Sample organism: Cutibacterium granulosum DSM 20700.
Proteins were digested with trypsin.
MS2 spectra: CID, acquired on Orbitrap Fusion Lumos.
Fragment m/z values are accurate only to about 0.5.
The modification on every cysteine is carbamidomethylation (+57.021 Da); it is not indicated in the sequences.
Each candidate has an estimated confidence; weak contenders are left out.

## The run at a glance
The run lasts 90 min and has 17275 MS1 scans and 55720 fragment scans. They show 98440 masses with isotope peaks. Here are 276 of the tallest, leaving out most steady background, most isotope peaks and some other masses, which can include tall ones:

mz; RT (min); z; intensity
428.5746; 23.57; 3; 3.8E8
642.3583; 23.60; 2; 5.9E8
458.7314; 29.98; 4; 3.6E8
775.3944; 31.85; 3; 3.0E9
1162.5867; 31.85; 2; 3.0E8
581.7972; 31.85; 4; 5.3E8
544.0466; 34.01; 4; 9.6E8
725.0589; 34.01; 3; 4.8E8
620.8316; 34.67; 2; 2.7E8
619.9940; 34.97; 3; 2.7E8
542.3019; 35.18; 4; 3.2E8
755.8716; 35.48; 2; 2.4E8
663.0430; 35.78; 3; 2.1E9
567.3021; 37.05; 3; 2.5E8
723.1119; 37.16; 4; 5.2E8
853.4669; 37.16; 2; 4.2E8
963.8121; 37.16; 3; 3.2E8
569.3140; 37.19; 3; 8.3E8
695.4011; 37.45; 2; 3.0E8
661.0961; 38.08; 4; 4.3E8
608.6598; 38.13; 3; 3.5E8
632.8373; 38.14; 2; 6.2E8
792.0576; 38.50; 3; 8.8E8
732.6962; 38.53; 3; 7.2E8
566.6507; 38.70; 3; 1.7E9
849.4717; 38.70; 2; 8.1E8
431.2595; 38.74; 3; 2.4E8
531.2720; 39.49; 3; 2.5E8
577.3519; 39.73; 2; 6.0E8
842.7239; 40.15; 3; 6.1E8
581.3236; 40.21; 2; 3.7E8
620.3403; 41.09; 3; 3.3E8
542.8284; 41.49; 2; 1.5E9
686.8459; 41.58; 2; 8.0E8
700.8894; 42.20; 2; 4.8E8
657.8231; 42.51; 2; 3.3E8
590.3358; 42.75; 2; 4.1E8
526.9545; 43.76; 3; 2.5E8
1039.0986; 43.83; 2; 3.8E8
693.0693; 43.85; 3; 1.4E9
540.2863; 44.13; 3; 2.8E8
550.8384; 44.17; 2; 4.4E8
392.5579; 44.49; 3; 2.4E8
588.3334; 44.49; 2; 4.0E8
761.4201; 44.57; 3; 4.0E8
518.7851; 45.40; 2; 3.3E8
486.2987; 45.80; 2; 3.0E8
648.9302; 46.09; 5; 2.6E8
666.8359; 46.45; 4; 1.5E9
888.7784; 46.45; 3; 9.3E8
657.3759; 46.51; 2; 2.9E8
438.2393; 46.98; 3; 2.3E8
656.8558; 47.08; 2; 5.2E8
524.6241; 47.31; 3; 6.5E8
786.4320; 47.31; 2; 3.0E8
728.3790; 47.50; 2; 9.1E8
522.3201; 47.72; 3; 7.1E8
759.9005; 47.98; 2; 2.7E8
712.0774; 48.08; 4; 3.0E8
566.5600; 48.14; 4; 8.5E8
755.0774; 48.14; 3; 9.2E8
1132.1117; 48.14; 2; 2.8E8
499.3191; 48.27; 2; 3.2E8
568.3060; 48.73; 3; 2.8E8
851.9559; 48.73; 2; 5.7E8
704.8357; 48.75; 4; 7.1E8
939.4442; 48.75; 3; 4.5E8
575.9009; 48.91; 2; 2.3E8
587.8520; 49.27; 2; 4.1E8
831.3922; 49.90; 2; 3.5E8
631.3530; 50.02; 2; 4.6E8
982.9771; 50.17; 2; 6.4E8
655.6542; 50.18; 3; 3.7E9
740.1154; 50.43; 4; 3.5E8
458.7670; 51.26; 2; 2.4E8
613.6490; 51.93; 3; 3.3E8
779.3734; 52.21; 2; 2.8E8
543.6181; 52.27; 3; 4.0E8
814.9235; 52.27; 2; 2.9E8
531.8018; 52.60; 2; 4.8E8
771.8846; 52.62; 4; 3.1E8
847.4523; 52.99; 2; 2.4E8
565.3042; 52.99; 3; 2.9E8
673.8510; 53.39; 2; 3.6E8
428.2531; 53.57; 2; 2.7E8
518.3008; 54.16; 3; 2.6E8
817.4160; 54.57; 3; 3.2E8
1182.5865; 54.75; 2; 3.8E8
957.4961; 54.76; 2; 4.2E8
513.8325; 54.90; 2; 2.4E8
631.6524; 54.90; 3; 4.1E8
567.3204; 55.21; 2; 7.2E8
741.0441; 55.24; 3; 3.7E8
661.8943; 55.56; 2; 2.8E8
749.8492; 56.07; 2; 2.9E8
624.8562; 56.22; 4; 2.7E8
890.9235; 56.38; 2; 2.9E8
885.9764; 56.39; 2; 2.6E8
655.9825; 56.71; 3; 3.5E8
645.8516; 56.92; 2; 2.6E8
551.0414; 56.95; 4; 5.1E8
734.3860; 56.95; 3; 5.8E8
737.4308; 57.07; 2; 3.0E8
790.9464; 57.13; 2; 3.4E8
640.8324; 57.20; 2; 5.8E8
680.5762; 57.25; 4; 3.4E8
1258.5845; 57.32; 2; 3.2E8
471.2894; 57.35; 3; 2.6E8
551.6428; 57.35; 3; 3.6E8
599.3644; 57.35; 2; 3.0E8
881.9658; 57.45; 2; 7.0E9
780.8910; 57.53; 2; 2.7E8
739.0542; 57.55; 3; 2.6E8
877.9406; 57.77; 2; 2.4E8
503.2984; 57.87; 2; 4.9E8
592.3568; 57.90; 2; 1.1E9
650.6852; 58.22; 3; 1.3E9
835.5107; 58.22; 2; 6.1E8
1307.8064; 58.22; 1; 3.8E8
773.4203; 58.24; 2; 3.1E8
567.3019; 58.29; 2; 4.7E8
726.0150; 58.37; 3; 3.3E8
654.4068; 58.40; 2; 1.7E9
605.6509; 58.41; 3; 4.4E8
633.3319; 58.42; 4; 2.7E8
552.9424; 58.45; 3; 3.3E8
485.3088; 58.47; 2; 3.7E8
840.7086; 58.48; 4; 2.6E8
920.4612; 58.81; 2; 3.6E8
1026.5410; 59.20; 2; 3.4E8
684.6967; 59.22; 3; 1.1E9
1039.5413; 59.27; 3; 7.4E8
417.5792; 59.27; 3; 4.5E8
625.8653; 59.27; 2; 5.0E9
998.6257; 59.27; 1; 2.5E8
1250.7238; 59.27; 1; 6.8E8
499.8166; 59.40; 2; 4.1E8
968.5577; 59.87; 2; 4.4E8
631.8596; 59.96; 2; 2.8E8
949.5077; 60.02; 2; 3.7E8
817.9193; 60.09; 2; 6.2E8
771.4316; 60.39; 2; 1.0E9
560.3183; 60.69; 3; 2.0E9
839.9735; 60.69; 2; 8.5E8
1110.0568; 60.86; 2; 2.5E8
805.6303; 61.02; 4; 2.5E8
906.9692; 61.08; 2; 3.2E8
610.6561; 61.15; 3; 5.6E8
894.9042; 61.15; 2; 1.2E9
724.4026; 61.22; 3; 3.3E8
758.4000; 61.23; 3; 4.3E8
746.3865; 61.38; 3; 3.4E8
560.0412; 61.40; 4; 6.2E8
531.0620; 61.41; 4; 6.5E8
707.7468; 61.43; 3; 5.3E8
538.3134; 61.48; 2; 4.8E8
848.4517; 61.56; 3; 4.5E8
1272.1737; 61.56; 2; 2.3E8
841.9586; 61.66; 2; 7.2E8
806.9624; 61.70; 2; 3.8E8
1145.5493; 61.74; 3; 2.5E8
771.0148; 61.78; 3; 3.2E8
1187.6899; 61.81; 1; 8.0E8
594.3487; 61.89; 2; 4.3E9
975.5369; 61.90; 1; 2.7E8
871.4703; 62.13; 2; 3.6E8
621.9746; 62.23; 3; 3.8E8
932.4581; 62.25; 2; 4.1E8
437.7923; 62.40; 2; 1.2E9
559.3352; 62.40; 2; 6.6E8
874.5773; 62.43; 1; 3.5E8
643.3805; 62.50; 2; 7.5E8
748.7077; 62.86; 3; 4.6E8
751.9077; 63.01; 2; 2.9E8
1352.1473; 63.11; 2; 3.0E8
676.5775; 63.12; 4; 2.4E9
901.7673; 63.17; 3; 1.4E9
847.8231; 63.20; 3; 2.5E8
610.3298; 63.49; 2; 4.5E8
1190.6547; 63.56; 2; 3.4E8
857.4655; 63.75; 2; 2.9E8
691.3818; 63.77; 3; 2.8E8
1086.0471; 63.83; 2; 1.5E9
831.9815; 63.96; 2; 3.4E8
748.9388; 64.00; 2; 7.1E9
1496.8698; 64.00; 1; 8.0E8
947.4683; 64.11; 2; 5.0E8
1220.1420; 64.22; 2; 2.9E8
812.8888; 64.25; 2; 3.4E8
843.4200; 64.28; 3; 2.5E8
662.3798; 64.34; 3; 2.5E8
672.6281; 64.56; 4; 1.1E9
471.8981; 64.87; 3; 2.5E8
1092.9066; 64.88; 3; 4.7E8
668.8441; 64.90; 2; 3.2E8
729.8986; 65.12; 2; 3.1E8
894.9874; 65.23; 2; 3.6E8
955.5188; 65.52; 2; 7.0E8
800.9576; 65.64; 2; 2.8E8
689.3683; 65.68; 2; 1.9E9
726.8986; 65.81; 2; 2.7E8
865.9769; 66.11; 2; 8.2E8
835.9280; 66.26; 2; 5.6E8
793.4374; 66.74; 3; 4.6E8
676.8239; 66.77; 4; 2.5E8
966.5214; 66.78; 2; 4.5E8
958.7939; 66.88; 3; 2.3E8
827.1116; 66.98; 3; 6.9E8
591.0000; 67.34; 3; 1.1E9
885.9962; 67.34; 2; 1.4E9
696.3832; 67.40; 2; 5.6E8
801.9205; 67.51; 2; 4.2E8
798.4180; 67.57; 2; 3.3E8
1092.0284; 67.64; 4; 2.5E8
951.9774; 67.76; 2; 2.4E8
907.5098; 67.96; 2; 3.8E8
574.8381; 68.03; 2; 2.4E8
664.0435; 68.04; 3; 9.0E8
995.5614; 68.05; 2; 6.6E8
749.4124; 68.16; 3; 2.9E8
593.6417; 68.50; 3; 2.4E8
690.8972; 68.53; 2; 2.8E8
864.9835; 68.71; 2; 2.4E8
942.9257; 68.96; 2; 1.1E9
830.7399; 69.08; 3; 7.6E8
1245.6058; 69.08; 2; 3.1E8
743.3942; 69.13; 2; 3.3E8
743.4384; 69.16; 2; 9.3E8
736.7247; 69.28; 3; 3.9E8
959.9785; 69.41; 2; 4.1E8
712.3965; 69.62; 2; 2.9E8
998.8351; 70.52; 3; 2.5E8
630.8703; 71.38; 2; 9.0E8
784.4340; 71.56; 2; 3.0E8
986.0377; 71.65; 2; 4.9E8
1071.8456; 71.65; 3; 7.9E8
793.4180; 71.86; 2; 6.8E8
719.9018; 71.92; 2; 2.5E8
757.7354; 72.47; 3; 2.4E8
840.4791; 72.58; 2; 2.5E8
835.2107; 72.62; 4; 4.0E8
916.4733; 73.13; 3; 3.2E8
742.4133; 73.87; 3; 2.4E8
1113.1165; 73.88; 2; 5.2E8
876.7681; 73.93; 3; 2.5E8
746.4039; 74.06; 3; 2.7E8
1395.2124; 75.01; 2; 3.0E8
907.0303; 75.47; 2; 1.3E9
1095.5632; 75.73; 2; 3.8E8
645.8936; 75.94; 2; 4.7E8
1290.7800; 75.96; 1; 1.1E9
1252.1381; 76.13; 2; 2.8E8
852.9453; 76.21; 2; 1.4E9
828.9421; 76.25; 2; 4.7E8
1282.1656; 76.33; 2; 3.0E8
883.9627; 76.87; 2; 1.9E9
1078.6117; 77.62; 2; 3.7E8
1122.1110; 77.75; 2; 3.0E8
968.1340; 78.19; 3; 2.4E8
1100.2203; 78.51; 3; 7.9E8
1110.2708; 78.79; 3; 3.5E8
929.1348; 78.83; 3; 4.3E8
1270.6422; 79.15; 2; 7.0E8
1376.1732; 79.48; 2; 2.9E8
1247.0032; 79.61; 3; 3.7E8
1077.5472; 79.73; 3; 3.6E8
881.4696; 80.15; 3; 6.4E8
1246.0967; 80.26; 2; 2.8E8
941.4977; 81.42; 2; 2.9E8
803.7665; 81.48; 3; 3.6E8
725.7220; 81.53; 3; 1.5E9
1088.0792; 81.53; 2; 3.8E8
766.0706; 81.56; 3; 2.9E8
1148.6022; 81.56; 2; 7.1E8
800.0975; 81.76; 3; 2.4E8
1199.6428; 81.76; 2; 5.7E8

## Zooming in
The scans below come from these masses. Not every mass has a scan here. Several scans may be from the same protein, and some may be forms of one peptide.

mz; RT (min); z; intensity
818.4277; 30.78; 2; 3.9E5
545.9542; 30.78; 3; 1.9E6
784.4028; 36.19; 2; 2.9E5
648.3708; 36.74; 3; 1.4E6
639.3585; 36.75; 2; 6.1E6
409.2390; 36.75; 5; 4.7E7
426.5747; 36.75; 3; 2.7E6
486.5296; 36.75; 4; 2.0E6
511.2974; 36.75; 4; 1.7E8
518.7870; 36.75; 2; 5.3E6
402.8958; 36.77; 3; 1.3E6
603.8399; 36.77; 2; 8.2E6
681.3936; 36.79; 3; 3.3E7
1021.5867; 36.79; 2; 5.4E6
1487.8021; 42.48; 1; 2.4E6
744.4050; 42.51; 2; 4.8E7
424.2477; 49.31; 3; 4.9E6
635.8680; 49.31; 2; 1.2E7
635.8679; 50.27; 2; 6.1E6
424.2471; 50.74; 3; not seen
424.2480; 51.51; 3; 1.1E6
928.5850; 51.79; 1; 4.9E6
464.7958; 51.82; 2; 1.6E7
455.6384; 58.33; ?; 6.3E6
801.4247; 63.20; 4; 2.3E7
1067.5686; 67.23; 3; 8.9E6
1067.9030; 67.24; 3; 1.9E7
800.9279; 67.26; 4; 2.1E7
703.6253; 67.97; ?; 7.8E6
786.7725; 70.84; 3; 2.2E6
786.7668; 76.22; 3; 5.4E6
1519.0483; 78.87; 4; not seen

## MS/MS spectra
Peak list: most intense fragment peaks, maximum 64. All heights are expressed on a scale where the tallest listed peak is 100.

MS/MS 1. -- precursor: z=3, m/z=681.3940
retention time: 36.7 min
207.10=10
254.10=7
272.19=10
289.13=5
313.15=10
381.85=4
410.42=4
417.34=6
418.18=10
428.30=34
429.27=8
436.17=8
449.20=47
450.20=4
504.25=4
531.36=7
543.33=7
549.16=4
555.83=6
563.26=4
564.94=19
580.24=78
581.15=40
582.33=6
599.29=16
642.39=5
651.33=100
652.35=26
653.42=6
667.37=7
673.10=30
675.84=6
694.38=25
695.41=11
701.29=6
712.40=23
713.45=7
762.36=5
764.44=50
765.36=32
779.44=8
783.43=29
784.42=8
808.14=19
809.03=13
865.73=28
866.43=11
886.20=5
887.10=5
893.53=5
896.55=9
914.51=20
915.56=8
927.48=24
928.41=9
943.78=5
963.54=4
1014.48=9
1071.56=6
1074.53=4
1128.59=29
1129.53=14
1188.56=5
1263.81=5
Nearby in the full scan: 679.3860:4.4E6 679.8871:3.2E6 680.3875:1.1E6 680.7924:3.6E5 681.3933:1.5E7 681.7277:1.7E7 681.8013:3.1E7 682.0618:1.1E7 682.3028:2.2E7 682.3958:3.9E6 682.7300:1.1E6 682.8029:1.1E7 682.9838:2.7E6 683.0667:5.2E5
Likeliest peptide: VGRPLEIAGISVAHVDRPR
Estimated confidence: 0.99
Other possibilities: none close
From: Homoserine dehydrogenase (L860_03840, A0A9X5LU09)
Ion assignments:
254.10 → y2-H2O
272.19 → y2
313.15 → b3
428.30 → y3
429.27 → y3 isotope
543.33 → y4
642.39 → y5
762.36 → y6-NH3
779.44 → y6
808.14 → b16²⁺ or y15-H2O²⁺
865.73 → y16²⁺
886.20 → b17²⁺
893.53 → b9
943.78 → y17²⁺
1263.81 → b13

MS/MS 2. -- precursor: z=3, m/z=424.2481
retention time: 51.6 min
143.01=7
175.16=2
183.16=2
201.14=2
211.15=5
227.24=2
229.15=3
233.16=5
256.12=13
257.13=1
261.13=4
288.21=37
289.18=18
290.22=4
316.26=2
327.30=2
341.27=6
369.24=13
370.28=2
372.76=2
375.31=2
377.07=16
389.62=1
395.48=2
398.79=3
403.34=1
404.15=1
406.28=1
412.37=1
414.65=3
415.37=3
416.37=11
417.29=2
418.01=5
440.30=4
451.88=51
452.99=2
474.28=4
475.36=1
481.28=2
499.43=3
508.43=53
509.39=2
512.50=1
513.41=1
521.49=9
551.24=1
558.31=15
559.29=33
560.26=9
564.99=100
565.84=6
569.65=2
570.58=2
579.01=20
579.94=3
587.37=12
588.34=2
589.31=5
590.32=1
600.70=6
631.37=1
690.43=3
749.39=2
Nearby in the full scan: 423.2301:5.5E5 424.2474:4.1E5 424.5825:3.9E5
Likeliest peptide: AALLASLAFHTR
Estimated confidence: 0.99
Other possibilities: none close
From: Homoserine dehydrogenase (L860_03840, A0A9X5LU09)
Ion assignments:
143.01 → b2
256.12 → b3
341.27 → a4
369.24 → b4
370.28 → b4 isotope
377.07 → y10³⁺
416.37 → y7²⁺
440.30 → b5
451.88 → y8²⁺
508.43 → y9²⁺
560.26 → y4
564.99 → y10²⁺

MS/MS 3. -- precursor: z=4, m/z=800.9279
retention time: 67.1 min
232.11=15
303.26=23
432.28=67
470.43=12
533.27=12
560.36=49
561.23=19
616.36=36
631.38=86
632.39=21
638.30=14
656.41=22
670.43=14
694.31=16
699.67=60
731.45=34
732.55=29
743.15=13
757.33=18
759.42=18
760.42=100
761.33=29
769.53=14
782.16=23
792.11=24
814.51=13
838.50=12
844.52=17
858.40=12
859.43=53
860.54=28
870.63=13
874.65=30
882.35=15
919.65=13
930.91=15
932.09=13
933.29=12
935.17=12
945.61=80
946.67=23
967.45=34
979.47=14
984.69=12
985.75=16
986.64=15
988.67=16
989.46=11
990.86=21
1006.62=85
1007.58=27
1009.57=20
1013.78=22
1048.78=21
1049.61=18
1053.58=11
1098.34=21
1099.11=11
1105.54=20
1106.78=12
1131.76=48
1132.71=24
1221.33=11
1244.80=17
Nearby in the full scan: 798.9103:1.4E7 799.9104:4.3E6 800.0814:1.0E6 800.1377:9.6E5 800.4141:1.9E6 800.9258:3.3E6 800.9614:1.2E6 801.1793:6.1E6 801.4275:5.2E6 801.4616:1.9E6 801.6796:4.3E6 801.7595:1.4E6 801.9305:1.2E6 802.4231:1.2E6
Likeliest peptide: VHPALLPLSHPLASVSGAYNAVFVEAQEAGR
Estimated confidence: 0.99
Other possibilities: none close
From: Homoserine dehydrogenase (L860_03840, A0A9X5LU09)
Ion assignments:
232.11 → y2
303.26 → y3
432.28 → y4
560.36 → y5
561.23 → y5 isotope
631.38 → y6
632.39 → y6 isotope
699.67 → b21³⁺
760.42 → y7
761.33 → y7 isotope
859.43 → y8
860.54 → y8 isotope
874.65 → b18²⁺
1006.62 → y9
1007.58 → y9 isotope
1048.78 → b21²⁺
1098.34 → b22²⁺
1105.54 → y10
1221.33 → b24²⁺

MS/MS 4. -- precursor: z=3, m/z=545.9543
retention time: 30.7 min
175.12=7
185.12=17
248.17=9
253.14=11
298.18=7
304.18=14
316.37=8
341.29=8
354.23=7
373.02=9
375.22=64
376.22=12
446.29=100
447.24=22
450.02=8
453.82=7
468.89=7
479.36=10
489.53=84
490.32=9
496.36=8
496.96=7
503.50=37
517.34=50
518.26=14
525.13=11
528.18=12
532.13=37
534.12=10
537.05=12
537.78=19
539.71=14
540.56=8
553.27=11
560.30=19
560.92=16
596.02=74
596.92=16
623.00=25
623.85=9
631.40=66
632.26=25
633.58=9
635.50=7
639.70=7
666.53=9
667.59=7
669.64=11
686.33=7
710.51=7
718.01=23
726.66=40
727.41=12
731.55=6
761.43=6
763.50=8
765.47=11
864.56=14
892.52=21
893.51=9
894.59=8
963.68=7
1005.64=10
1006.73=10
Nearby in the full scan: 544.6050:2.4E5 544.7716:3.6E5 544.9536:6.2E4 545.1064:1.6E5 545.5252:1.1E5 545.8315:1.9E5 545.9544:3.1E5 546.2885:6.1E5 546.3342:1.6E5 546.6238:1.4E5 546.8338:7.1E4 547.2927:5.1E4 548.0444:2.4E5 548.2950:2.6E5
Likeliest peptide: ALLAAHGEELNAAAER
Estimated confidence: 0.99
Other possibilities: none close
From: Homoserine dehydrogenase (L860_03840, A0A9X5LU09)
Ion assignments:
175.12 → y1
185.12 → b2
298.18 → b3
304.18 → y2
316.37 → y6²⁺
341.29 → a4
375.22 → y3
376.22 → y3 isotope
446.29 → y4
447.24 → y4 isotope
503.50 → b10²⁺
517.34 → y5
518.26 → y5 isotope
560.30 → b11²⁺
596.02 → b12²⁺
631.40 → y6
632.26 → y6 isotope
726.66 → y14²⁺
731.55 → b15²⁺
763.50 → b8
892.52 → b9
893.51 → b9 isotope
1005.64 → b10

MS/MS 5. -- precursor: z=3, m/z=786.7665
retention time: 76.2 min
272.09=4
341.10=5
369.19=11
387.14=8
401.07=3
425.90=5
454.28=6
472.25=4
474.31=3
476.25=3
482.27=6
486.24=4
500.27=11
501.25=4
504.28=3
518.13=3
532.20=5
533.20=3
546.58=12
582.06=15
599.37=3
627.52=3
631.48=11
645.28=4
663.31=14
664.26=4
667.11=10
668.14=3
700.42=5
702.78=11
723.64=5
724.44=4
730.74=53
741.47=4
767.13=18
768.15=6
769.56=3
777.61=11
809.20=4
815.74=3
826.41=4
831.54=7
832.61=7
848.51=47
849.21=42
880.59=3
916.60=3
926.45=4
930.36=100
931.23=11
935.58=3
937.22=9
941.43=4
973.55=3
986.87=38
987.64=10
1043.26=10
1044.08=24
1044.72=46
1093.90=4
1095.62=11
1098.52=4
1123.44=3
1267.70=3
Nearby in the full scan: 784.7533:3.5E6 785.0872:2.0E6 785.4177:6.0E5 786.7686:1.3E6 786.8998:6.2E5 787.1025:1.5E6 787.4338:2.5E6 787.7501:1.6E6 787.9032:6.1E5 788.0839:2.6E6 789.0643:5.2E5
Likeliest peptide: N[+0.9840]GVDLYYEAAVAGAIPIVRPLR
Estimated confidence: 0.95
Other possibilities: none close
From: Homoserine dehydrogenase (L860_03840, A0A9X5LU09)
Ion assignments:
272.09 → b3
369.19 → b4-H2O
387.14 → b4
425.90 → y7²⁺
500.27 → b5
501.25 → b5 isotope
546.58 → y10²⁺
582.06 → y11²⁺
631.48 → y12²⁺
645.28 → b6-H2O
663.31 → b6
664.26 → b6 isotope
667.11 → y13²⁺
702.78 → y14²⁺
767.13 → y15²⁺
826.41 → b7
832.61 → y7-H2O
848.51 → y16²⁺
930.36 → y17²⁺
986.87 → y18²⁺
1044.08 → y19²⁺
1093.90 → y20²⁺
1267.70 → b12

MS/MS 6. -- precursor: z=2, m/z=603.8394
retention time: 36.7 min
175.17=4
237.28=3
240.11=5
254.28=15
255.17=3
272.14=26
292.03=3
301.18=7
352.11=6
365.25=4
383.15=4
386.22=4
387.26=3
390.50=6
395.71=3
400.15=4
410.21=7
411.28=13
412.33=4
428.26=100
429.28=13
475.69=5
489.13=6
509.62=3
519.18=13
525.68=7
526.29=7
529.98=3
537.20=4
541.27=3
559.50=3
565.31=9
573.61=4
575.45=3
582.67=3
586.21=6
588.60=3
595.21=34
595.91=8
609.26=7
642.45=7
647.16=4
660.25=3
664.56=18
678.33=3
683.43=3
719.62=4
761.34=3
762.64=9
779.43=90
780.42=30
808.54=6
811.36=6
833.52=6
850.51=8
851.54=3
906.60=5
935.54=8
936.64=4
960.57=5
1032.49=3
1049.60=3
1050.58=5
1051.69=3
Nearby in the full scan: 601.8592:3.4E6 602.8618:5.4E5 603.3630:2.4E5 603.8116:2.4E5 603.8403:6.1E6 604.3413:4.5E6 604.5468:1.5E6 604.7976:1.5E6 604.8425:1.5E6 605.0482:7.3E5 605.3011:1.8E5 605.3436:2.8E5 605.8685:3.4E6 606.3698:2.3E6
Against scan 1, the neutral mass is about 835.50 Da lighter. The two peak together, so the shorter may have broken off the longer in the ion source. Recurring here: that scan's y2, y5 and y6.
Likeliest peptide: GISVAHVDRPR
Estimated confidence: 0.99
Other possibilities: none close
From: Homoserine dehydrogenase (L860_03840, A0A9X5LU09)
Ion assignments:
175.17 → y1
240.11 → b3-H2O
254.28 → y2-H2O
272.14 → y2
411.28 → y3-NH3
412.33 → y3-NH3 isotope
428.26 → y3 or b5
519.18 → y9²⁺
526.29 → y4-NH3
565.31 → b6
595.21 → p-H2O²⁺
642.45 → y5
664.56 → b7
779.43 → y6
780.42 → y6 isotope
833.52 → y7-NH3
850.51 → y7
851.54 → y7 isotope
935.54 → b9
936.64 → b9 isotope
1032.49 → b10

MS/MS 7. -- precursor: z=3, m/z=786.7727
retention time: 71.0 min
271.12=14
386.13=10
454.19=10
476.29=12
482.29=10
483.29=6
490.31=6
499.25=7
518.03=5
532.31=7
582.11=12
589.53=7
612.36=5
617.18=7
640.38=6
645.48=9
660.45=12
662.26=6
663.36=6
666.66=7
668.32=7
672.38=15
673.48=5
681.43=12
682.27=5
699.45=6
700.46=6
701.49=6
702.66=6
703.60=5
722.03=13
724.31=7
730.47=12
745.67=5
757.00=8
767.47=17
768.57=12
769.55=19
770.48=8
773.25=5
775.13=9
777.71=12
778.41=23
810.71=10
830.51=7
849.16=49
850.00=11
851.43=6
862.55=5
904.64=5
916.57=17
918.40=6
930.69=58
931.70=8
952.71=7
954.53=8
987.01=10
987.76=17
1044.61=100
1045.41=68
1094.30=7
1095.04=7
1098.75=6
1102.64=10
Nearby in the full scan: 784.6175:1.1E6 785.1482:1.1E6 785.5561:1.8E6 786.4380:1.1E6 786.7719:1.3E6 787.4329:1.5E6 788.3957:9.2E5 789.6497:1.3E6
Likeliest peptide: NGVDLYYEAAVAGAIPIVRPLR at M+1
Estimated confidence: 0.85
Other possibilities: something unlisted, 0.15
From: Homoserine dehydrogenase (L860_03840, A0A9X5LU09)
Ion assignments:
271.12 → b3
386.13 → b4
482.29 → b5-NH3 or y8²⁺
499.25 → b5
518.03 → y9²⁺
582.11 → y11²⁺
640.38 → y5
702.66 → y14²⁺
954.53 → b8
987.01 → b19²⁺ or y18²⁺

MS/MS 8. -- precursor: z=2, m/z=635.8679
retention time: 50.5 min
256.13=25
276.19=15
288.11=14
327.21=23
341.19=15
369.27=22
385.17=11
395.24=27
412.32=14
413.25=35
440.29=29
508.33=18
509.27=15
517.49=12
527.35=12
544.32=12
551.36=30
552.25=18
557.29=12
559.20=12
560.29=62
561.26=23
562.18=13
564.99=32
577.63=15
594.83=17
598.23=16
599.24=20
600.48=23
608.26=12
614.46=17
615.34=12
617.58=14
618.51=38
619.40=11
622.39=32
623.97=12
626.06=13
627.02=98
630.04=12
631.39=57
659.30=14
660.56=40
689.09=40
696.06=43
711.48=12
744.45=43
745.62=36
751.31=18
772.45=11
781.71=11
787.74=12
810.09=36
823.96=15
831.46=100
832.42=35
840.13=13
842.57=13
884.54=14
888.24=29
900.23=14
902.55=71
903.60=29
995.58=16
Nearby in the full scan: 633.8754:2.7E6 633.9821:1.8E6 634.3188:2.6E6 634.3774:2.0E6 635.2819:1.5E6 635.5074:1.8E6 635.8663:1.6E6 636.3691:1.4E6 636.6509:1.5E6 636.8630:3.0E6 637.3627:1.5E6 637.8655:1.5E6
The same neutral mass as scan 2, at another charge. The peaks in common include that scan's b3, b4, b5, y4, y9²⁺ and y10²⁺.
Likeliest peptide: AALLASLAFHTR
Estimated confidence: 0.99
Other possibilities: none close
From: Homoserine dehydrogenase (L860_03840, A0A9X5LU09)
Ion assignments:
256.13 → b3
276.19 → y2
341.19 → a4
369.27 → b4
395.24 → y3-H2O
412.32 → a5
413.25 → y3
440.29 → b5
508.33 → y9²⁺
527.35 → b6
560.29 → y4
561.26 → y4 isotope
564.99 → y10²⁺
600.48 → y11²⁺
622.39 → b7-H2O
627.02 → p-H2O²⁺
631.39 → y5
711.48 → b8
744.45 → y6
831.46 → y7
832.42 → y7 isotope
902.55 → y8
903.60 → y8 isotope
995.58 → b10

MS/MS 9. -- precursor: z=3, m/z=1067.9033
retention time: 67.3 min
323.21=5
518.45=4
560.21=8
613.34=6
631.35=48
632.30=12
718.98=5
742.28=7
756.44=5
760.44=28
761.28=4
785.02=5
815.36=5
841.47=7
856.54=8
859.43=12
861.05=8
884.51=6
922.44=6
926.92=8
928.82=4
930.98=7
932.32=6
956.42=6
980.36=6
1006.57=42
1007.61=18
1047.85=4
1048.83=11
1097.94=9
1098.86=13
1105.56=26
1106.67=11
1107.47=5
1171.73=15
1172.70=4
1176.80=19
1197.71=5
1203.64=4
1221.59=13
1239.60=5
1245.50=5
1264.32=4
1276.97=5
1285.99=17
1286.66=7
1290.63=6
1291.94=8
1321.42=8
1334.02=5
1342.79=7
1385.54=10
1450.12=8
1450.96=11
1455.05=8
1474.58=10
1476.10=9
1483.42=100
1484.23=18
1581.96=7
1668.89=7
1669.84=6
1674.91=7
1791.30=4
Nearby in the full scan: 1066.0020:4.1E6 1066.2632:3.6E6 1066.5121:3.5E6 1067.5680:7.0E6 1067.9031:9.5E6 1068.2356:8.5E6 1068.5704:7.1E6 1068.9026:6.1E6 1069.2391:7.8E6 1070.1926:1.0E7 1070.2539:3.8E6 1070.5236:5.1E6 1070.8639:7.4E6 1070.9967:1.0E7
Likeliest peptide: VHPALLPLSHPLASVSGAYNAVFVEAQEAGR at M+1
Estimated confidence: 0.50
Other possibilities: VHPALLPLSHPLASVSGAYN[+0.9840]AVFVEAQEAGR, 0.45
From: Homoserine dehydrogenase (L860_03840, A0A9X5LU09)
Ion assignments under the best match:
518.45 → b5
560.21 → y5
631.35 → y6
632.30 → y6 isotope
742.28 → y7-H2O
760.44 → y7
761.28 → y7 isotope
859.43 → y8
884.51 → y17²⁺
1006.57 → y9
1007.61 → y9 isotope
1048.83 → b21²⁺
1097.94 → b22²⁺
1105.56 → y10
1106.67 → y10 isotope
1171.73 → b23²⁺ or y23-H2O²⁺
1176.80 → y11
1221.59 → b24²⁺
1285.99 → b25²⁺ or y25²⁺
1290.63 → y12
1321.42 → b26²⁺
1385.54 → b27²⁺
1450.12 → b28²⁺
1581.96 → y15
1668.89 → y16
1669.84 → y16 isotope

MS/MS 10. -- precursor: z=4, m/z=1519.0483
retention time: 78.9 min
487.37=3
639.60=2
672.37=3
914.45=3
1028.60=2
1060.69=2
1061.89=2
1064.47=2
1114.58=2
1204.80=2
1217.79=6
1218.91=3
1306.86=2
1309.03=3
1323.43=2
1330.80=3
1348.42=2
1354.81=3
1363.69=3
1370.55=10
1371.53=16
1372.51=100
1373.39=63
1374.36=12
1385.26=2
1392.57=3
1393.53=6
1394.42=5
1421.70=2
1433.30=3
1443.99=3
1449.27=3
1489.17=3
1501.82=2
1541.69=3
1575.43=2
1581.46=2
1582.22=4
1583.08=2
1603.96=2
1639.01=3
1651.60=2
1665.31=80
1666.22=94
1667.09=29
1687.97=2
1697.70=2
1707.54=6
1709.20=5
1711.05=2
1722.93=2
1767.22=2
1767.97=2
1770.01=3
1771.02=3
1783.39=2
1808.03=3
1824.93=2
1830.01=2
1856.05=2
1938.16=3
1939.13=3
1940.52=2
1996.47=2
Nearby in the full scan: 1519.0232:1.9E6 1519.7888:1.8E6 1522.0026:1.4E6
Likeliest peptide: none found

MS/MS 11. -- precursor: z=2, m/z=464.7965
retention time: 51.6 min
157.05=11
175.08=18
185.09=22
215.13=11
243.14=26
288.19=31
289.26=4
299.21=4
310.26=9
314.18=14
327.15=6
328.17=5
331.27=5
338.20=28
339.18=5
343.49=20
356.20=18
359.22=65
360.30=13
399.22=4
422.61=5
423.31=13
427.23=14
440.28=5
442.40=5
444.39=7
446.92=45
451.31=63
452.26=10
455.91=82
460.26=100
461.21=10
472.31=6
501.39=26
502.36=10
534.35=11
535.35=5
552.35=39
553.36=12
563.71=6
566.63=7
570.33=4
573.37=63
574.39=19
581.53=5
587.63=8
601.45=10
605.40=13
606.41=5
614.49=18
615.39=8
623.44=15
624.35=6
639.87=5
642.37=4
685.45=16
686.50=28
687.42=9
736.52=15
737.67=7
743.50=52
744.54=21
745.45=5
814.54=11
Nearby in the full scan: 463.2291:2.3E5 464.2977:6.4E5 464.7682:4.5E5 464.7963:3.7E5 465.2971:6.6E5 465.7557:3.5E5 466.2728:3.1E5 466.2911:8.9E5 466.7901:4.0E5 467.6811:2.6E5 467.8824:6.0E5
Likeliest peptide: ELILTALR
Estimated confidence: 0.95
Other possibilities: none close
From: Homoserine dehydrogenase (L860_03840, A0A9X5LU09)
Ion assignments:
157.05 → y1-H2O
175.08 → y1
215.13 → a2
243.14 → b2
288.19 → y2
338.20 → b3-H2O
356.20 → b3
359.22 → y3
360.30 → y3 isotope
442.40 → y4-H2O
451.31 → b4-H2O
452.26 → b4-H2O isotope
455.91 → p-H2O²⁺
460.26 → y4
461.21 → y4 isotope
552.35 → b5-H2O
553.36 → b5-H2O isotope
570.33 → b5
573.37 → y5
574.39 → y5 isotope
623.44 → b6-H2O
686.50 → y6
687.42 → y6 isotope
736.52 → b7-H2O
737.67 → b7-H2O isotope

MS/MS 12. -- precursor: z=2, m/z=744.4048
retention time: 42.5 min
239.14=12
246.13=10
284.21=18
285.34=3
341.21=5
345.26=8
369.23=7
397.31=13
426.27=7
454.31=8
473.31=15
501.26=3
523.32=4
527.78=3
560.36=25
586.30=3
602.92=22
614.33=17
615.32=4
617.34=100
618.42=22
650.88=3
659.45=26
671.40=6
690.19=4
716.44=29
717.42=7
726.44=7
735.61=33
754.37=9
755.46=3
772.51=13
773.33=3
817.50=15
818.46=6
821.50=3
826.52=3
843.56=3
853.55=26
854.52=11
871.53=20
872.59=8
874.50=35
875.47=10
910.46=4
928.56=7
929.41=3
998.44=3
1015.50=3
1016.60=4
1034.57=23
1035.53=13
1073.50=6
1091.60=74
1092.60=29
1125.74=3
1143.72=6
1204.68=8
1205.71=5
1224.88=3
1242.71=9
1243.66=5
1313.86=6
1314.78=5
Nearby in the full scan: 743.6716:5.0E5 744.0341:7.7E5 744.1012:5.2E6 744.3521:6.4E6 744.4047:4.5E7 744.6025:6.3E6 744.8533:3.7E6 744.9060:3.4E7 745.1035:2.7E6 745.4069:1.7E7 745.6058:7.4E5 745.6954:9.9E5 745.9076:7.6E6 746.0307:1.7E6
Likeliest peptide: VALLGCGTVGSQVAR
Estimated confidence: 0.99
Other possibilities: none close
From: Homoserine dehydrogenase (L860_03840, A0A9X5LU09)
Ion assignments:
246.13 → y2
284.21 → b3
345.26 → y3
369.23 → a4
397.31 → b4
426.27 → a5
454.31 → b5
473.31 → y4
560.36 → y5
586.30 → a6
602.92 → y12²⁺
614.33 → b6
615.32 → b6 isotope
617.34 → y6
618.42 → y6 isotope
659.45 → y13²⁺
671.40 → b7
716.44 → y7
717.42 → y7 isotope
735.61 → p-H2O²⁺
754.37 → b8-H2O
755.46 → b8-H2O isotope
772.51 → b8
773.33 → b8 isotope
817.50 → y8
818.46 → y8 isotope
843.56 → a9
853.55 → b9-H2O
854.52 → b9-H2O isotope
871.53 → b9
872.59 → b9 isotope
874.50 → y9
875.47 → y9 isotope
910.46 → b10-H2O
928.56 → b10
929.41 → b10 isotope
1015.50 → b11
1016.60 → y10-H2O
1034.57 → y10
1035.53 → y10 isotope
1073.50 → y11-H2O
1091.60 → y11
1092.60 → y11 isotope
1125.74 → b12-H2O
1143.72 → b12
1204.68 → y12
1205.71 → y12 isotope
1242.71 → b13
1243.66 → b13 isotope
1313.86 → b14
1314.78 → b14 isotope

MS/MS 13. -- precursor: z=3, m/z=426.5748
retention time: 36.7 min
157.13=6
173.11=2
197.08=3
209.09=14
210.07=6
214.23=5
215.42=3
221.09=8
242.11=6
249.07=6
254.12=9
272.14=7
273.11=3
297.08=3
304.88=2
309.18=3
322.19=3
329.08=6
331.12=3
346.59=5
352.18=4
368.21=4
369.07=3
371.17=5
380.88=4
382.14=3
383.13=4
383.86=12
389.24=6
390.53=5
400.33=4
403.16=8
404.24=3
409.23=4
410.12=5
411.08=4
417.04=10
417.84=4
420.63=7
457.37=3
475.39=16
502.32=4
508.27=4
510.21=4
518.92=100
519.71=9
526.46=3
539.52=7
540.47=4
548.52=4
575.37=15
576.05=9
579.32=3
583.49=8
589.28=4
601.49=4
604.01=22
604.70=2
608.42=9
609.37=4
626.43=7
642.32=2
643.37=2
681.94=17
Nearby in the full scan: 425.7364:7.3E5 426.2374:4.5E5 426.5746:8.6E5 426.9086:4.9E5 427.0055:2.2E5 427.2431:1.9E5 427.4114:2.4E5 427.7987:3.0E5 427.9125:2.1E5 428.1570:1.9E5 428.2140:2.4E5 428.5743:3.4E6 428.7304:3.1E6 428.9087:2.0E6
Likeliest peptide: AGISVAHVDRPR
Estimated confidence: 0.99
Other possibilities: none close
From: Homoserine dehydrogenase (L860_03840, A0A9X5LU09)
Ion assignments:
242.11 → b3
254.12 → y2-H2O
329.08 → b4
383.86 → y10³⁺
403.16 → y11³⁺
475.39 → y8²⁺
518.92 → y9²⁺
575.37 → y10²⁺
604.01 → y11²⁺
642.32 → y5

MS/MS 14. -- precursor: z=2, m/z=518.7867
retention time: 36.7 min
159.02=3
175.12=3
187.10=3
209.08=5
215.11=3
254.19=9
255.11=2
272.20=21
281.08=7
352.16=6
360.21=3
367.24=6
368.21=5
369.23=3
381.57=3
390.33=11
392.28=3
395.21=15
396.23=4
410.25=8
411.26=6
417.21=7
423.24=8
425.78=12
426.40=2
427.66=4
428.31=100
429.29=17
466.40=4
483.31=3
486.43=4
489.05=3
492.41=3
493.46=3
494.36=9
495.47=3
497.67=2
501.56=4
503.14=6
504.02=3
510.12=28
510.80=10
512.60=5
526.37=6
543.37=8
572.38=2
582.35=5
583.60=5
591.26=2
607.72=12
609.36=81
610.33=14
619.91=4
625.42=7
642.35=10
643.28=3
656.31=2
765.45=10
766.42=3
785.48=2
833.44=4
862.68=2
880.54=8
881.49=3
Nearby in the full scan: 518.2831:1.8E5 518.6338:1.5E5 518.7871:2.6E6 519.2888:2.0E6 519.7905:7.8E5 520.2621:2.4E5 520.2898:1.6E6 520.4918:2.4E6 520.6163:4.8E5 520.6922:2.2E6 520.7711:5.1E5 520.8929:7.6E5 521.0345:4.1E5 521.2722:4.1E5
Compared with scan 6, this peptide measures about 170.11 Da lighter. The two peak together, so the shorter may have broken off the longer in the ion source. Shared peaks include scan 6's y1, y2 and y5. Moved by the same mass: that scan's b6 to 395.21 (b4 here), b7 to 494.36 (b5 here), b9 to 765.45 (b7 here).
Likeliest peptide: SVAHVDRPR
Estimated confidence: 0.99
Other possibilities: none close
From: Homoserine dehydrogenase (L860_03840, A0A9X5LU09)
Ion assignments:
175.12 → y1
187.10 → b2
254.19 → y2-H2O
272.20 → y2
367.24 → a4
390.33 → y6²⁺
395.21 → b4
396.23 → b4 isotope
425.78 → y7²⁺
428.31 → y3
429.29 → y3 isotope
494.36 → b5
495.47 → b5 isotope
510.12 → p-H2O²⁺
526.37 → y4-NH3
543.37 → y4
591.26 → b6-H2O
609.36 → b6
610.33 → b6 isotope
625.42 → y5-NH3
642.35 → y5
643.28 → y5 isotope
765.45 → b7
766.42 → b7 isotope
833.44 → y7-NH3

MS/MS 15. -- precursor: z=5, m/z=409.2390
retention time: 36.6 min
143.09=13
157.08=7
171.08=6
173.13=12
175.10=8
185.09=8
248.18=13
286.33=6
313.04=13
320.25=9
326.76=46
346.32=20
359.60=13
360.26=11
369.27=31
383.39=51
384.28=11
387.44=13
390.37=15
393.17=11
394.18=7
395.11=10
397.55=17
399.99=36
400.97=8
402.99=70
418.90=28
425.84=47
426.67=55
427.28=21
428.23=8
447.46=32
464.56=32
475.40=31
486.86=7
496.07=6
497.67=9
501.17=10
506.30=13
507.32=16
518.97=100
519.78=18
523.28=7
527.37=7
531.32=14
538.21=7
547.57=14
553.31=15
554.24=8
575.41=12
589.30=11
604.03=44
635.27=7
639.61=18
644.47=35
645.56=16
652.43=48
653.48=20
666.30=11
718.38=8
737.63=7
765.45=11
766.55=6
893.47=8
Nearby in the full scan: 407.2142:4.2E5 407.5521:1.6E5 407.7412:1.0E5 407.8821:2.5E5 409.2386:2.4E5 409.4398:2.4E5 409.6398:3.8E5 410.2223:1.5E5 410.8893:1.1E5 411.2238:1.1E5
Relative to scan 13, this peptide measures about 764.46 Da heavier. The two peak together, so the shorter may have broken off the longer in the ion source. Recurring here: that scan's y8²⁺, y9²⁺, y10²⁺, y11²⁺ and y11³⁺.
Likeliest peptide: VGRPLEIAGISVAHVDRPR
Estimated confidence: 0.99
Other possibilities: none close
From: Homoserine dehydrogenase (L860_03840, A0A9X5LU09)
Ion assignments:
175.10 → y1
313.04 → b3
326.76 → b6²⁺
346.32 → y9³⁺
383.39 → b7²⁺
390.37 → y6²⁺
393.17 → b4-NH3
402.99 → y11³⁺
418.90 → b8²⁺
425.84 → y7²⁺
426.67 → y12³⁺
447.46 → b9²⁺
464.56 → y13³⁺
475.40 → y8²⁺
506.30 → b5-NH3
518.97 → y9²⁺
523.28 → b5
547.57 → b11²⁺
575.41 → y10²⁺
604.03 → y11²⁺
635.27 → b6-NH3
639.61 → y12²⁺
652.43 → b6
653.48 → b6 isotope
765.45 → b7
766.55 → b7 isotope
893.47 → b9

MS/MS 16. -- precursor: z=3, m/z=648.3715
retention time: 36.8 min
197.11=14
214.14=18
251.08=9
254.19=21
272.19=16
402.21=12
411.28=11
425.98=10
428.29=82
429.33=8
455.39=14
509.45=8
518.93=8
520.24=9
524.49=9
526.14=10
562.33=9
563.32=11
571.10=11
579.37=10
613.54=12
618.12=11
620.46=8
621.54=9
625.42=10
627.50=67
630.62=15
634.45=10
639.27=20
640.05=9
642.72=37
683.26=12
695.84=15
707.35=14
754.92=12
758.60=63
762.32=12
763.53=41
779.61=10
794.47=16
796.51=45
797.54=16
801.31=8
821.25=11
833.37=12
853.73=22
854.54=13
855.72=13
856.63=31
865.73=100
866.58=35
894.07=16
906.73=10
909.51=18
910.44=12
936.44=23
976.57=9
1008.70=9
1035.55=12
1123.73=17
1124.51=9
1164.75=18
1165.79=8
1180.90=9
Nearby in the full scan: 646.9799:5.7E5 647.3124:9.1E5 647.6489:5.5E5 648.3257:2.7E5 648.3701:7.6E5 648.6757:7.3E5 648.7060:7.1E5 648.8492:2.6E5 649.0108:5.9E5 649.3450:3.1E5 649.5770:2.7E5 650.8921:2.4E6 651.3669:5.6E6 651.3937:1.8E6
Relative to scan 15, this peptide measures about 99.07 Da lighter. The two peak together, so the shorter may have broken off the longer in the ion source. Recurring here: scan 15's y7²⁺, y9²⁺ and y12²⁺. Moved by the same mass: scan 15's b3 to 214.14 (b2 here), b9 to 794.47 (b8 here).
Likeliest peptide: GRPLEIAGISVAHVDRPR
Estimated confidence: 0.99
Other possibilities: none close
From: Homoserine dehydrogenase (L860_03840, A0A9X5LU09)
Ion assignments:
197.11 → b2-NH3
214.14 → b2
254.19 → y2-H2O
272.19 → y2
411.28 → y3-NH3
425.98 → y7²⁺
428.29 → y3
429.33 → y3 isotope
518.93 → y9²⁺
639.27 → y12²⁺
642.72 → p-H2O³⁺
695.84 → y13²⁺
758.60 → b15²⁺
794.47 → b8
856.63 → y16-H2O²⁺
865.73 → y16²⁺
976.57 → b10-H2O
1164.75 → b12
1165.79 → b12 isotope

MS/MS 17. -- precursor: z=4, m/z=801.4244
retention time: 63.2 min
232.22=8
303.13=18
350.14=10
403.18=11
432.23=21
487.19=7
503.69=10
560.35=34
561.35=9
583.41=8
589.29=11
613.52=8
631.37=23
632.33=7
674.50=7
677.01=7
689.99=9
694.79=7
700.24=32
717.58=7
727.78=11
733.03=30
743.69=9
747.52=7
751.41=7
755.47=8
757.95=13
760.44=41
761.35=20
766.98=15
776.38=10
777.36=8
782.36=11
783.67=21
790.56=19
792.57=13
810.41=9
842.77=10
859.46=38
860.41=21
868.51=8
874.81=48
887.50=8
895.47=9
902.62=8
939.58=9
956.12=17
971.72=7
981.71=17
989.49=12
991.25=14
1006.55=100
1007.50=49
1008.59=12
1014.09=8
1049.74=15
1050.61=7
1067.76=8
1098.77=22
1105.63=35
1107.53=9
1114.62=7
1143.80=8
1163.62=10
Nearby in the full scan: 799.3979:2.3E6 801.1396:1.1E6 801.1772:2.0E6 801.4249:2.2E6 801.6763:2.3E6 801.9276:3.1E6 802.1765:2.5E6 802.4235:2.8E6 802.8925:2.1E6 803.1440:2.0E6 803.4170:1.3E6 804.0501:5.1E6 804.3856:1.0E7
Likeliest peptide: VHPALLPLSHPLASVSGAYN[+0.9840]AVFVEAQEAGR at M+1
Estimated confidence: 0.85
Other possibilities: something unlisted, 0.15
From: Homoserine dehydrogenase (L860_03840, A0A9X5LU09)
Ion assignments:
232.22 → y2
303.13 → y3
432.23 → y4
560.35 → y5
561.35 → y5 isotope
583.41 → b18³⁺
631.37 → y6
632.33 → y6 isotope
717.58 → b14²⁺
733.03 → b22³⁺
757.95 → b15-H2O²⁺
760.44 → y7
761.35 → y7 isotope
766.98 → b15²⁺
810.41 → b16²⁺
859.46 → y8
860.41 → y8 isotope
874.81 → b18²⁺
956.12 → b19²⁺
989.49 → y9-NH3 or y29³⁺
1006.55 → y9
1007.50 → y9 isotope
1098.77 → b22²⁺
1105.63 → y10

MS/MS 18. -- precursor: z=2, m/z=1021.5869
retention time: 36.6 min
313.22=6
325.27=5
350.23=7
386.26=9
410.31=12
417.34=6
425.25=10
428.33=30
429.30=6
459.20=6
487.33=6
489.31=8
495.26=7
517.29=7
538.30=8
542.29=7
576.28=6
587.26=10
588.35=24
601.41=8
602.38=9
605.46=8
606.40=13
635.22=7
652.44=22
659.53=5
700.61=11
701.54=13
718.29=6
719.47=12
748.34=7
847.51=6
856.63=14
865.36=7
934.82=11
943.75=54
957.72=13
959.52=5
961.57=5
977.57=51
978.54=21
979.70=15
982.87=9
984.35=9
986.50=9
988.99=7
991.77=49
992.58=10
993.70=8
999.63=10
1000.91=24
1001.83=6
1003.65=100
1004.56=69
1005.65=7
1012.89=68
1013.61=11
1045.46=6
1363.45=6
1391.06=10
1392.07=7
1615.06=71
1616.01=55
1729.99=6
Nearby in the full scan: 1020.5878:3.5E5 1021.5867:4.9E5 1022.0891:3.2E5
Same neutral mass as scan 1, at another charge and at about the same time. The peaks in common include scan 1's b3, y3 and y17²⁺.
Likeliest peptide: VGRPLEIAGISVAHVDRPR
Estimated confidence: 0.90
Other possibilities: none close
From: Homoserine dehydrogenase (L860_03840, A0A9X5LU09)
Ion assignments:
313.22 → b3
410.31 → b4
428.33 → y3
429.30 → y3 isotope
635.22 → b6-NH3
652.44 → b6
748.34 → b7-NH3
856.63 → y16-H2O²⁺
934.82 → b18²⁺ or y17-H2O²⁺
943.75 → y17²⁺
1012.89 → p-H2O²⁺
1391.06 → y13
1392.07 → y13 isotope
1615.06 → b16
1616.01 → b16 isotope
1729.99 → y16

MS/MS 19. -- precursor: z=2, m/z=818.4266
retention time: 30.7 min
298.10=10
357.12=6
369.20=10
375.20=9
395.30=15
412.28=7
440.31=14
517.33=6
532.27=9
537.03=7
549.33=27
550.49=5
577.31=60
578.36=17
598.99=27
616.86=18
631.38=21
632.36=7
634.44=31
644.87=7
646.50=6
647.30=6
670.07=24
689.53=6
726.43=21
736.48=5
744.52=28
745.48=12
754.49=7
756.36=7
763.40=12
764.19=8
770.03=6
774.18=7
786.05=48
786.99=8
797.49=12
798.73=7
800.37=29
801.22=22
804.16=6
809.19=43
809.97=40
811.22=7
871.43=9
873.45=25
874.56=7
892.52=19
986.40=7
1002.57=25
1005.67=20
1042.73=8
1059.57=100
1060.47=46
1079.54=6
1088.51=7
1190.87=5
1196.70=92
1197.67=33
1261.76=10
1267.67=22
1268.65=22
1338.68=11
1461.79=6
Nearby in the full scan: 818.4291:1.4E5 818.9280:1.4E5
The same neutral mass as scan 4, in a different charge state and at about the same time. Recurring here: that scan's b8, b9, b10, y3, y5 and y6.
Likeliest peptide: ALLAAHGEELNAAAER
Estimated confidence: 0.99
Other possibilities: none close
From: Homoserine dehydrogenase (L860_03840, A0A9X5LU09)
Ion assignments:
369.20 → b4
375.20 → y3
412.28 → a5
440.31 → b5
517.33 → y5
549.33 → a6
577.31 → b6
578.36 → b6 isotope
598.99 → y11²⁺
631.38 → y6
632.36 → y6 isotope
634.44 → b7
670.07 → y13²⁺
726.43 → y7-H2O or y14²⁺
744.52 → y7
763.40 → b8
809.19 → p-H2O²⁺
873.45 → y8
892.52 → b9
1002.57 → y9
1005.67 → b10
1059.57 → y10
1060.47 → y10 isotope
1190.87 → b12
1196.70 → y11
1197.67 → y11 isotope
1261.76 → b13
1267.67 → y12
1268.65 → y12 isotope
1338.68 → y13
1461.79 → b15

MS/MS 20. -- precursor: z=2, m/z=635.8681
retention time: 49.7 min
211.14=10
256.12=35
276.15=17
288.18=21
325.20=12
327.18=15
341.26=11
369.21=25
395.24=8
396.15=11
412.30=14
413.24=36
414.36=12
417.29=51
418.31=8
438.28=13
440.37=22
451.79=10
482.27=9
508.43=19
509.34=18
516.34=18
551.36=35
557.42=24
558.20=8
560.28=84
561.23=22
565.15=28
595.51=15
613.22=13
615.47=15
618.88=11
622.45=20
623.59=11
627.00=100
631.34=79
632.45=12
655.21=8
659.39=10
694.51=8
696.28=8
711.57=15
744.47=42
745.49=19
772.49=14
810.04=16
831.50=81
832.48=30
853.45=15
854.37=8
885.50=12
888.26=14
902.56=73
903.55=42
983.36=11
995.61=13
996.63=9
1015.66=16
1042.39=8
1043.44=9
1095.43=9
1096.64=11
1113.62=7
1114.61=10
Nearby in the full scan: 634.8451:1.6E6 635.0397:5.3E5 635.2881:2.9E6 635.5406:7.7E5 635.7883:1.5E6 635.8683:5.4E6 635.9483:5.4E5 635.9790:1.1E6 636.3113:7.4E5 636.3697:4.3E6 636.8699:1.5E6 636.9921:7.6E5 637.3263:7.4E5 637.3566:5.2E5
Same precursor as scan 8. Recurring here: that scan's y2, y3, y4, y5, y6, y7, y8 and y9²⁺.
Likeliest peptide: AALLASLAFHTR
Estimated confidence: 0.99
Other possibilities: none close
From: Homoserine dehydrogenase (L860_03840, A0A9X5LU09)
Ion assignments:
256.12 → b3
276.15 → y2
341.26 → a4
369.21 → b4
395.24 → y3-H2O
412.30 → a5
413.24 → y3
414.36 → y3 isotope
440.37 → b5
451.79 → y8²⁺
508.43 → y9²⁺
560.28 → y4
561.23 → y4 isotope
622.45 → b7-H2O
627.00 → p-H2O²⁺
631.34 → y5
632.45 → y5 isotope
694.51 → b8-NH3
711.57 → b8
744.47 → y6
745.49 → y6 isotope
831.50 → y7
832.48 → y7 isotope
885.50 → y8-NH3
902.56 → y8
903.55 → y8 isotope
995.61 → b10
996.63 → b10 isotope
1015.66 → y9
1096.64 → b11

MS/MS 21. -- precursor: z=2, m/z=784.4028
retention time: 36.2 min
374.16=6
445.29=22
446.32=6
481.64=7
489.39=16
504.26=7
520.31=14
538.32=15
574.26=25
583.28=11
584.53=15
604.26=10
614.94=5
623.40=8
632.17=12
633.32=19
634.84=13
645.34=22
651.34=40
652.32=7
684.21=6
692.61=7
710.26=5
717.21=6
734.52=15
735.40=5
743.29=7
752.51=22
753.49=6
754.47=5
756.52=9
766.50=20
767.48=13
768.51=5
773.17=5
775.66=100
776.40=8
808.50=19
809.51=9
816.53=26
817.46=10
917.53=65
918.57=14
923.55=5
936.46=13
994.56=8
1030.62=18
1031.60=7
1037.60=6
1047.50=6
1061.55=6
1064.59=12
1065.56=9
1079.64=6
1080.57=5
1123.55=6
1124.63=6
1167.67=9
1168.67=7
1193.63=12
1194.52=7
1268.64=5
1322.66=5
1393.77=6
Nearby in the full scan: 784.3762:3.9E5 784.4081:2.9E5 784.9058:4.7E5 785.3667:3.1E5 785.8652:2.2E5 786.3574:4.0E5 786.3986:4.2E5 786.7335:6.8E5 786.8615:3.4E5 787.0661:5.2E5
Likeliest peptide: EGITHITPDDIASAK
Estimated confidence: 0.99
Other possibilities: none close
From: Homoserine dehydrogenase (L860_03840, A0A9X5LU09)
Ion assignments:
489.39 → y5
520.31 → b5-H2O
538.32 → b5
584.53 → y11²⁺
604.26 → y6
623.40 → a6
633.32 → b6-H2O
634.84 → y12²⁺
651.34 → b6
652.32 → b6 isotope
734.52 → b7-H2O
735.40 → b7-H2O isotope
752.51 → b7
753.49 → b7 isotope
775.66 → p-H2O²⁺
816.53 → y8
817.46 → y8 isotope
917.53 → y9
918.57 → y9 isotope
1030.62 → y10
1031.60 → y10 isotope
1061.55 → b10-H2O
1079.64 → b10
1167.67 → y11
1168.67 → y11 isotope
1268.64 → y12
1322.66 → a13
1393.77 → a14

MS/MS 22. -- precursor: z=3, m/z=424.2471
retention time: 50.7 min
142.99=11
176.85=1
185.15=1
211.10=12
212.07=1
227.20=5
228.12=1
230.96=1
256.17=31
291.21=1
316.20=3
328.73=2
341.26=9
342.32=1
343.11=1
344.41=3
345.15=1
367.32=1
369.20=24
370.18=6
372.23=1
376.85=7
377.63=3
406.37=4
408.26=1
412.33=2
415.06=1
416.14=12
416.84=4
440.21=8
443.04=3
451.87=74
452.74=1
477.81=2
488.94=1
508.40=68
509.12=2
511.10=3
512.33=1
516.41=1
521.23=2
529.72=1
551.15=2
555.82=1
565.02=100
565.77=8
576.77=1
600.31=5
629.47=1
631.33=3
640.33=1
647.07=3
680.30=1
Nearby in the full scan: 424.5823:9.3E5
The same neutral mass as scan 8, in a different charge state and at about the same time. The peaks in common include that scan's b3, b4, b5, y5, y9²⁺, y10²⁺ and y11²⁺.
Likeliest peptide: AALLASLAFHTR
Estimated confidence: 0.99
Other possibilities: none close
From: Homoserine dehydrogenase (L860_03840, A0A9X5LU09)
Ion assignments:
142.99 → b2
256.17 → b3
316.20 → y5²⁺
341.26 → a4
369.20 → b4
370.18 → b4 isotope
416.14 → y7²⁺
440.21 → b5
451.87 → y8²⁺
508.40 → y9²⁺
565.02 → y10²⁺
600.31 → y11²⁺
631.33 → y5

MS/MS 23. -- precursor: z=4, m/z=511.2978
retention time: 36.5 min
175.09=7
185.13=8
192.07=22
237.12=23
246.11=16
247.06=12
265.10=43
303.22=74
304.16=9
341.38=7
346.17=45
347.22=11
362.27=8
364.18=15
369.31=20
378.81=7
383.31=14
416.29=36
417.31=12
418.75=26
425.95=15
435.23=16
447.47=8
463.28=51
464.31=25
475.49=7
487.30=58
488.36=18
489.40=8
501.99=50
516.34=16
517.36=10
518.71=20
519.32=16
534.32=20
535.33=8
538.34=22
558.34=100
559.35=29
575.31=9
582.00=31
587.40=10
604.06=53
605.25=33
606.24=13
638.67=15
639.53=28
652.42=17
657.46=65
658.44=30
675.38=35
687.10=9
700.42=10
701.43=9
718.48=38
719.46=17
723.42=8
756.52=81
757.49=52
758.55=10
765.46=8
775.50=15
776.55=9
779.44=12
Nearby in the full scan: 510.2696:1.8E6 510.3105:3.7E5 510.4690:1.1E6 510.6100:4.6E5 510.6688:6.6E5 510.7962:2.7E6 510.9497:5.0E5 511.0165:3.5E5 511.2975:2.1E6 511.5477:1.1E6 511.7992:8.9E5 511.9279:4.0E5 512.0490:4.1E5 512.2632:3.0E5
The same neutral mass as scan 15, in a different charge state and at about the same time. The peaks in common include scan 15's b9²⁺, y1, y7²⁺, y8²⁺, y9²⁺, y10²⁺, y11²⁺ and y12²⁺.
Likeliest peptide: VGRPLEIAGISVAHVDRPR
Estimated confidence: 0.99
Other possibilities: none close
From: Homoserine dehydrogenase (L860_03840, A0A9X5LU09)
Ion assignments:
175.09 → y1
383.31 → b7²⁺
418.75 → b8²⁺
425.95 → y7²⁺
447.47 → b9²⁺
475.49 → y8²⁺
518.71 → y9²⁺
575.31 → y10²⁺
604.06 → y11²⁺
639.53 → y12²⁺
652.42 → b6
765.46 → b7
779.44 → y6

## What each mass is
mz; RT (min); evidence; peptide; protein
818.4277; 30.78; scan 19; ALLAAHGEELNAAAER; Homoserine dehydrogenase (A0A9X5LU09)
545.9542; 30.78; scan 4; ALLAAHGEELNAAAER; Homoserine dehydrogenase (A0A9X5LU09)
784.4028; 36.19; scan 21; EGITHITPDDIASAK; Homoserine dehydrogenase (A0A9X5LU09)
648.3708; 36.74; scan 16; GRPLEIAGISVAHVDRPR; Homoserine dehydrogenase (A0A9X5LU09)
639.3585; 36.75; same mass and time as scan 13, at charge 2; AGISVAHVDRPR; Homoserine dehydrogenase (A0A9X5LU09)
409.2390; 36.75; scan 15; VGRPLEIAGISVAHVDRPR; Homoserine dehydrogenase (A0A9X5LU09)
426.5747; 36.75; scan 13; AGISVAHVDRPR; Homoserine dehydrogenase (A0A9X5LU09)
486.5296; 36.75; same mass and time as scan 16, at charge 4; GRPLEIAGISVAHVDRPR; Homoserine dehydrogenase (A0A9X5LU09)
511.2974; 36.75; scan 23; VGRPLEIAGISVAHVDRPR; Homoserine dehydrogenase (A0A9X5LU09)
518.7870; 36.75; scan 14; SVAHVDRPR; Homoserine dehydrogenase (A0A9X5LU09)
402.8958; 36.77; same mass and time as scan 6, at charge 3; GISVAHVDRPR; Homoserine dehydrogenase (A0A9X5LU09)
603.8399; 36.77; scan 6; GISVAHVDRPR; Homoserine dehydrogenase (A0A9X5LU09)
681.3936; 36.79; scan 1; VGRPLEIAGISVAHVDRPR; Homoserine dehydrogenase (A0A9X5LU09)
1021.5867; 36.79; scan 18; VGRPLEIAGISVAHVDRPR; Homoserine dehydrogenase (A0A9X5LU09)
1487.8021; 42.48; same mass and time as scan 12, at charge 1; VALLGCGTVGSQVAR; Homoserine dehydrogenase (A0A9X5LU09)
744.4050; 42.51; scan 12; VALLGCGTVGSQVAR; Homoserine dehydrogenase (A0A9X5LU09)
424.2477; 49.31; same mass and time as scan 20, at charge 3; AALLASLAFHTR; Homoserine dehydrogenase (A0A9X5LU09)
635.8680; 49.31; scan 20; AALLASLAFHTR; Homoserine dehydrogenase (A0A9X5LU09)
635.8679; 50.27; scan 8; AALLASLAFHTR; Homoserine dehydrogenase (A0A9X5LU09)
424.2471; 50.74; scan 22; AALLASLAFHTR; Homoserine dehydrogenase (A0A9X5LU09)
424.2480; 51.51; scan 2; AALLASLAFHTR; Homoserine dehydrogenase (A0A9X5LU09)
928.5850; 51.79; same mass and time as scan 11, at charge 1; ELILTALR; Homoserine dehydrogenase (A0A9X5LU09)
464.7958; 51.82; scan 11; ELILTALR; Homoserine dehydrogenase (A0A9X5LU09)
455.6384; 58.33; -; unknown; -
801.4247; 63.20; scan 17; VHPALLPLSHPLASVSGAYN[+0.9840]AVFVEAQEAGR at M+1; Homoserine dehydrogenase (A0A9X5LU09)
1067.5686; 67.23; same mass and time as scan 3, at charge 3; VHPALLPLSHPLASVSGAYNAVFVEAQEAGR; Homoserine dehydrogenase (A0A9X5LU09)
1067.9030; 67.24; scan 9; VHPALLPLSHPLASVSGAYNAVFVEAQEAGR at M+1 (uncertain); Homoserine dehydrogenase (A0A9X5LU09)
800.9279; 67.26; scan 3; VHPALLPLSHPLASVSGAYNAVFVEAQEAGR; Homoserine dehydrogenase (A0A9X5LU09)
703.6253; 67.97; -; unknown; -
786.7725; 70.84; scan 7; NGVDLYYEAAVAGAIPIVRPLR at M+1; Homoserine dehydrogenase (A0A9X5LU09)
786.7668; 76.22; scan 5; N[+0.9840]GVDLYYEAAVAGAIPIVRPLR; Homoserine dehydrogenase (A0A9X5LU09)
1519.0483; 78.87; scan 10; unknown; -

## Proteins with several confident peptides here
- Scans 1, 2, 3, 4, 5, 6, 7, 8, 9, 11, 12, 13, 14, 15, 16, 17, 18, 19, 20, 21, 22 and 23: 12 peptides of Homoserine dehydrogenase (L860_03840, A0A9X5LU09). These scans cover residues 20-34, 47-65, 101-108, 119-156, 219-230, 239-253 and 276-306 of its 445 residues.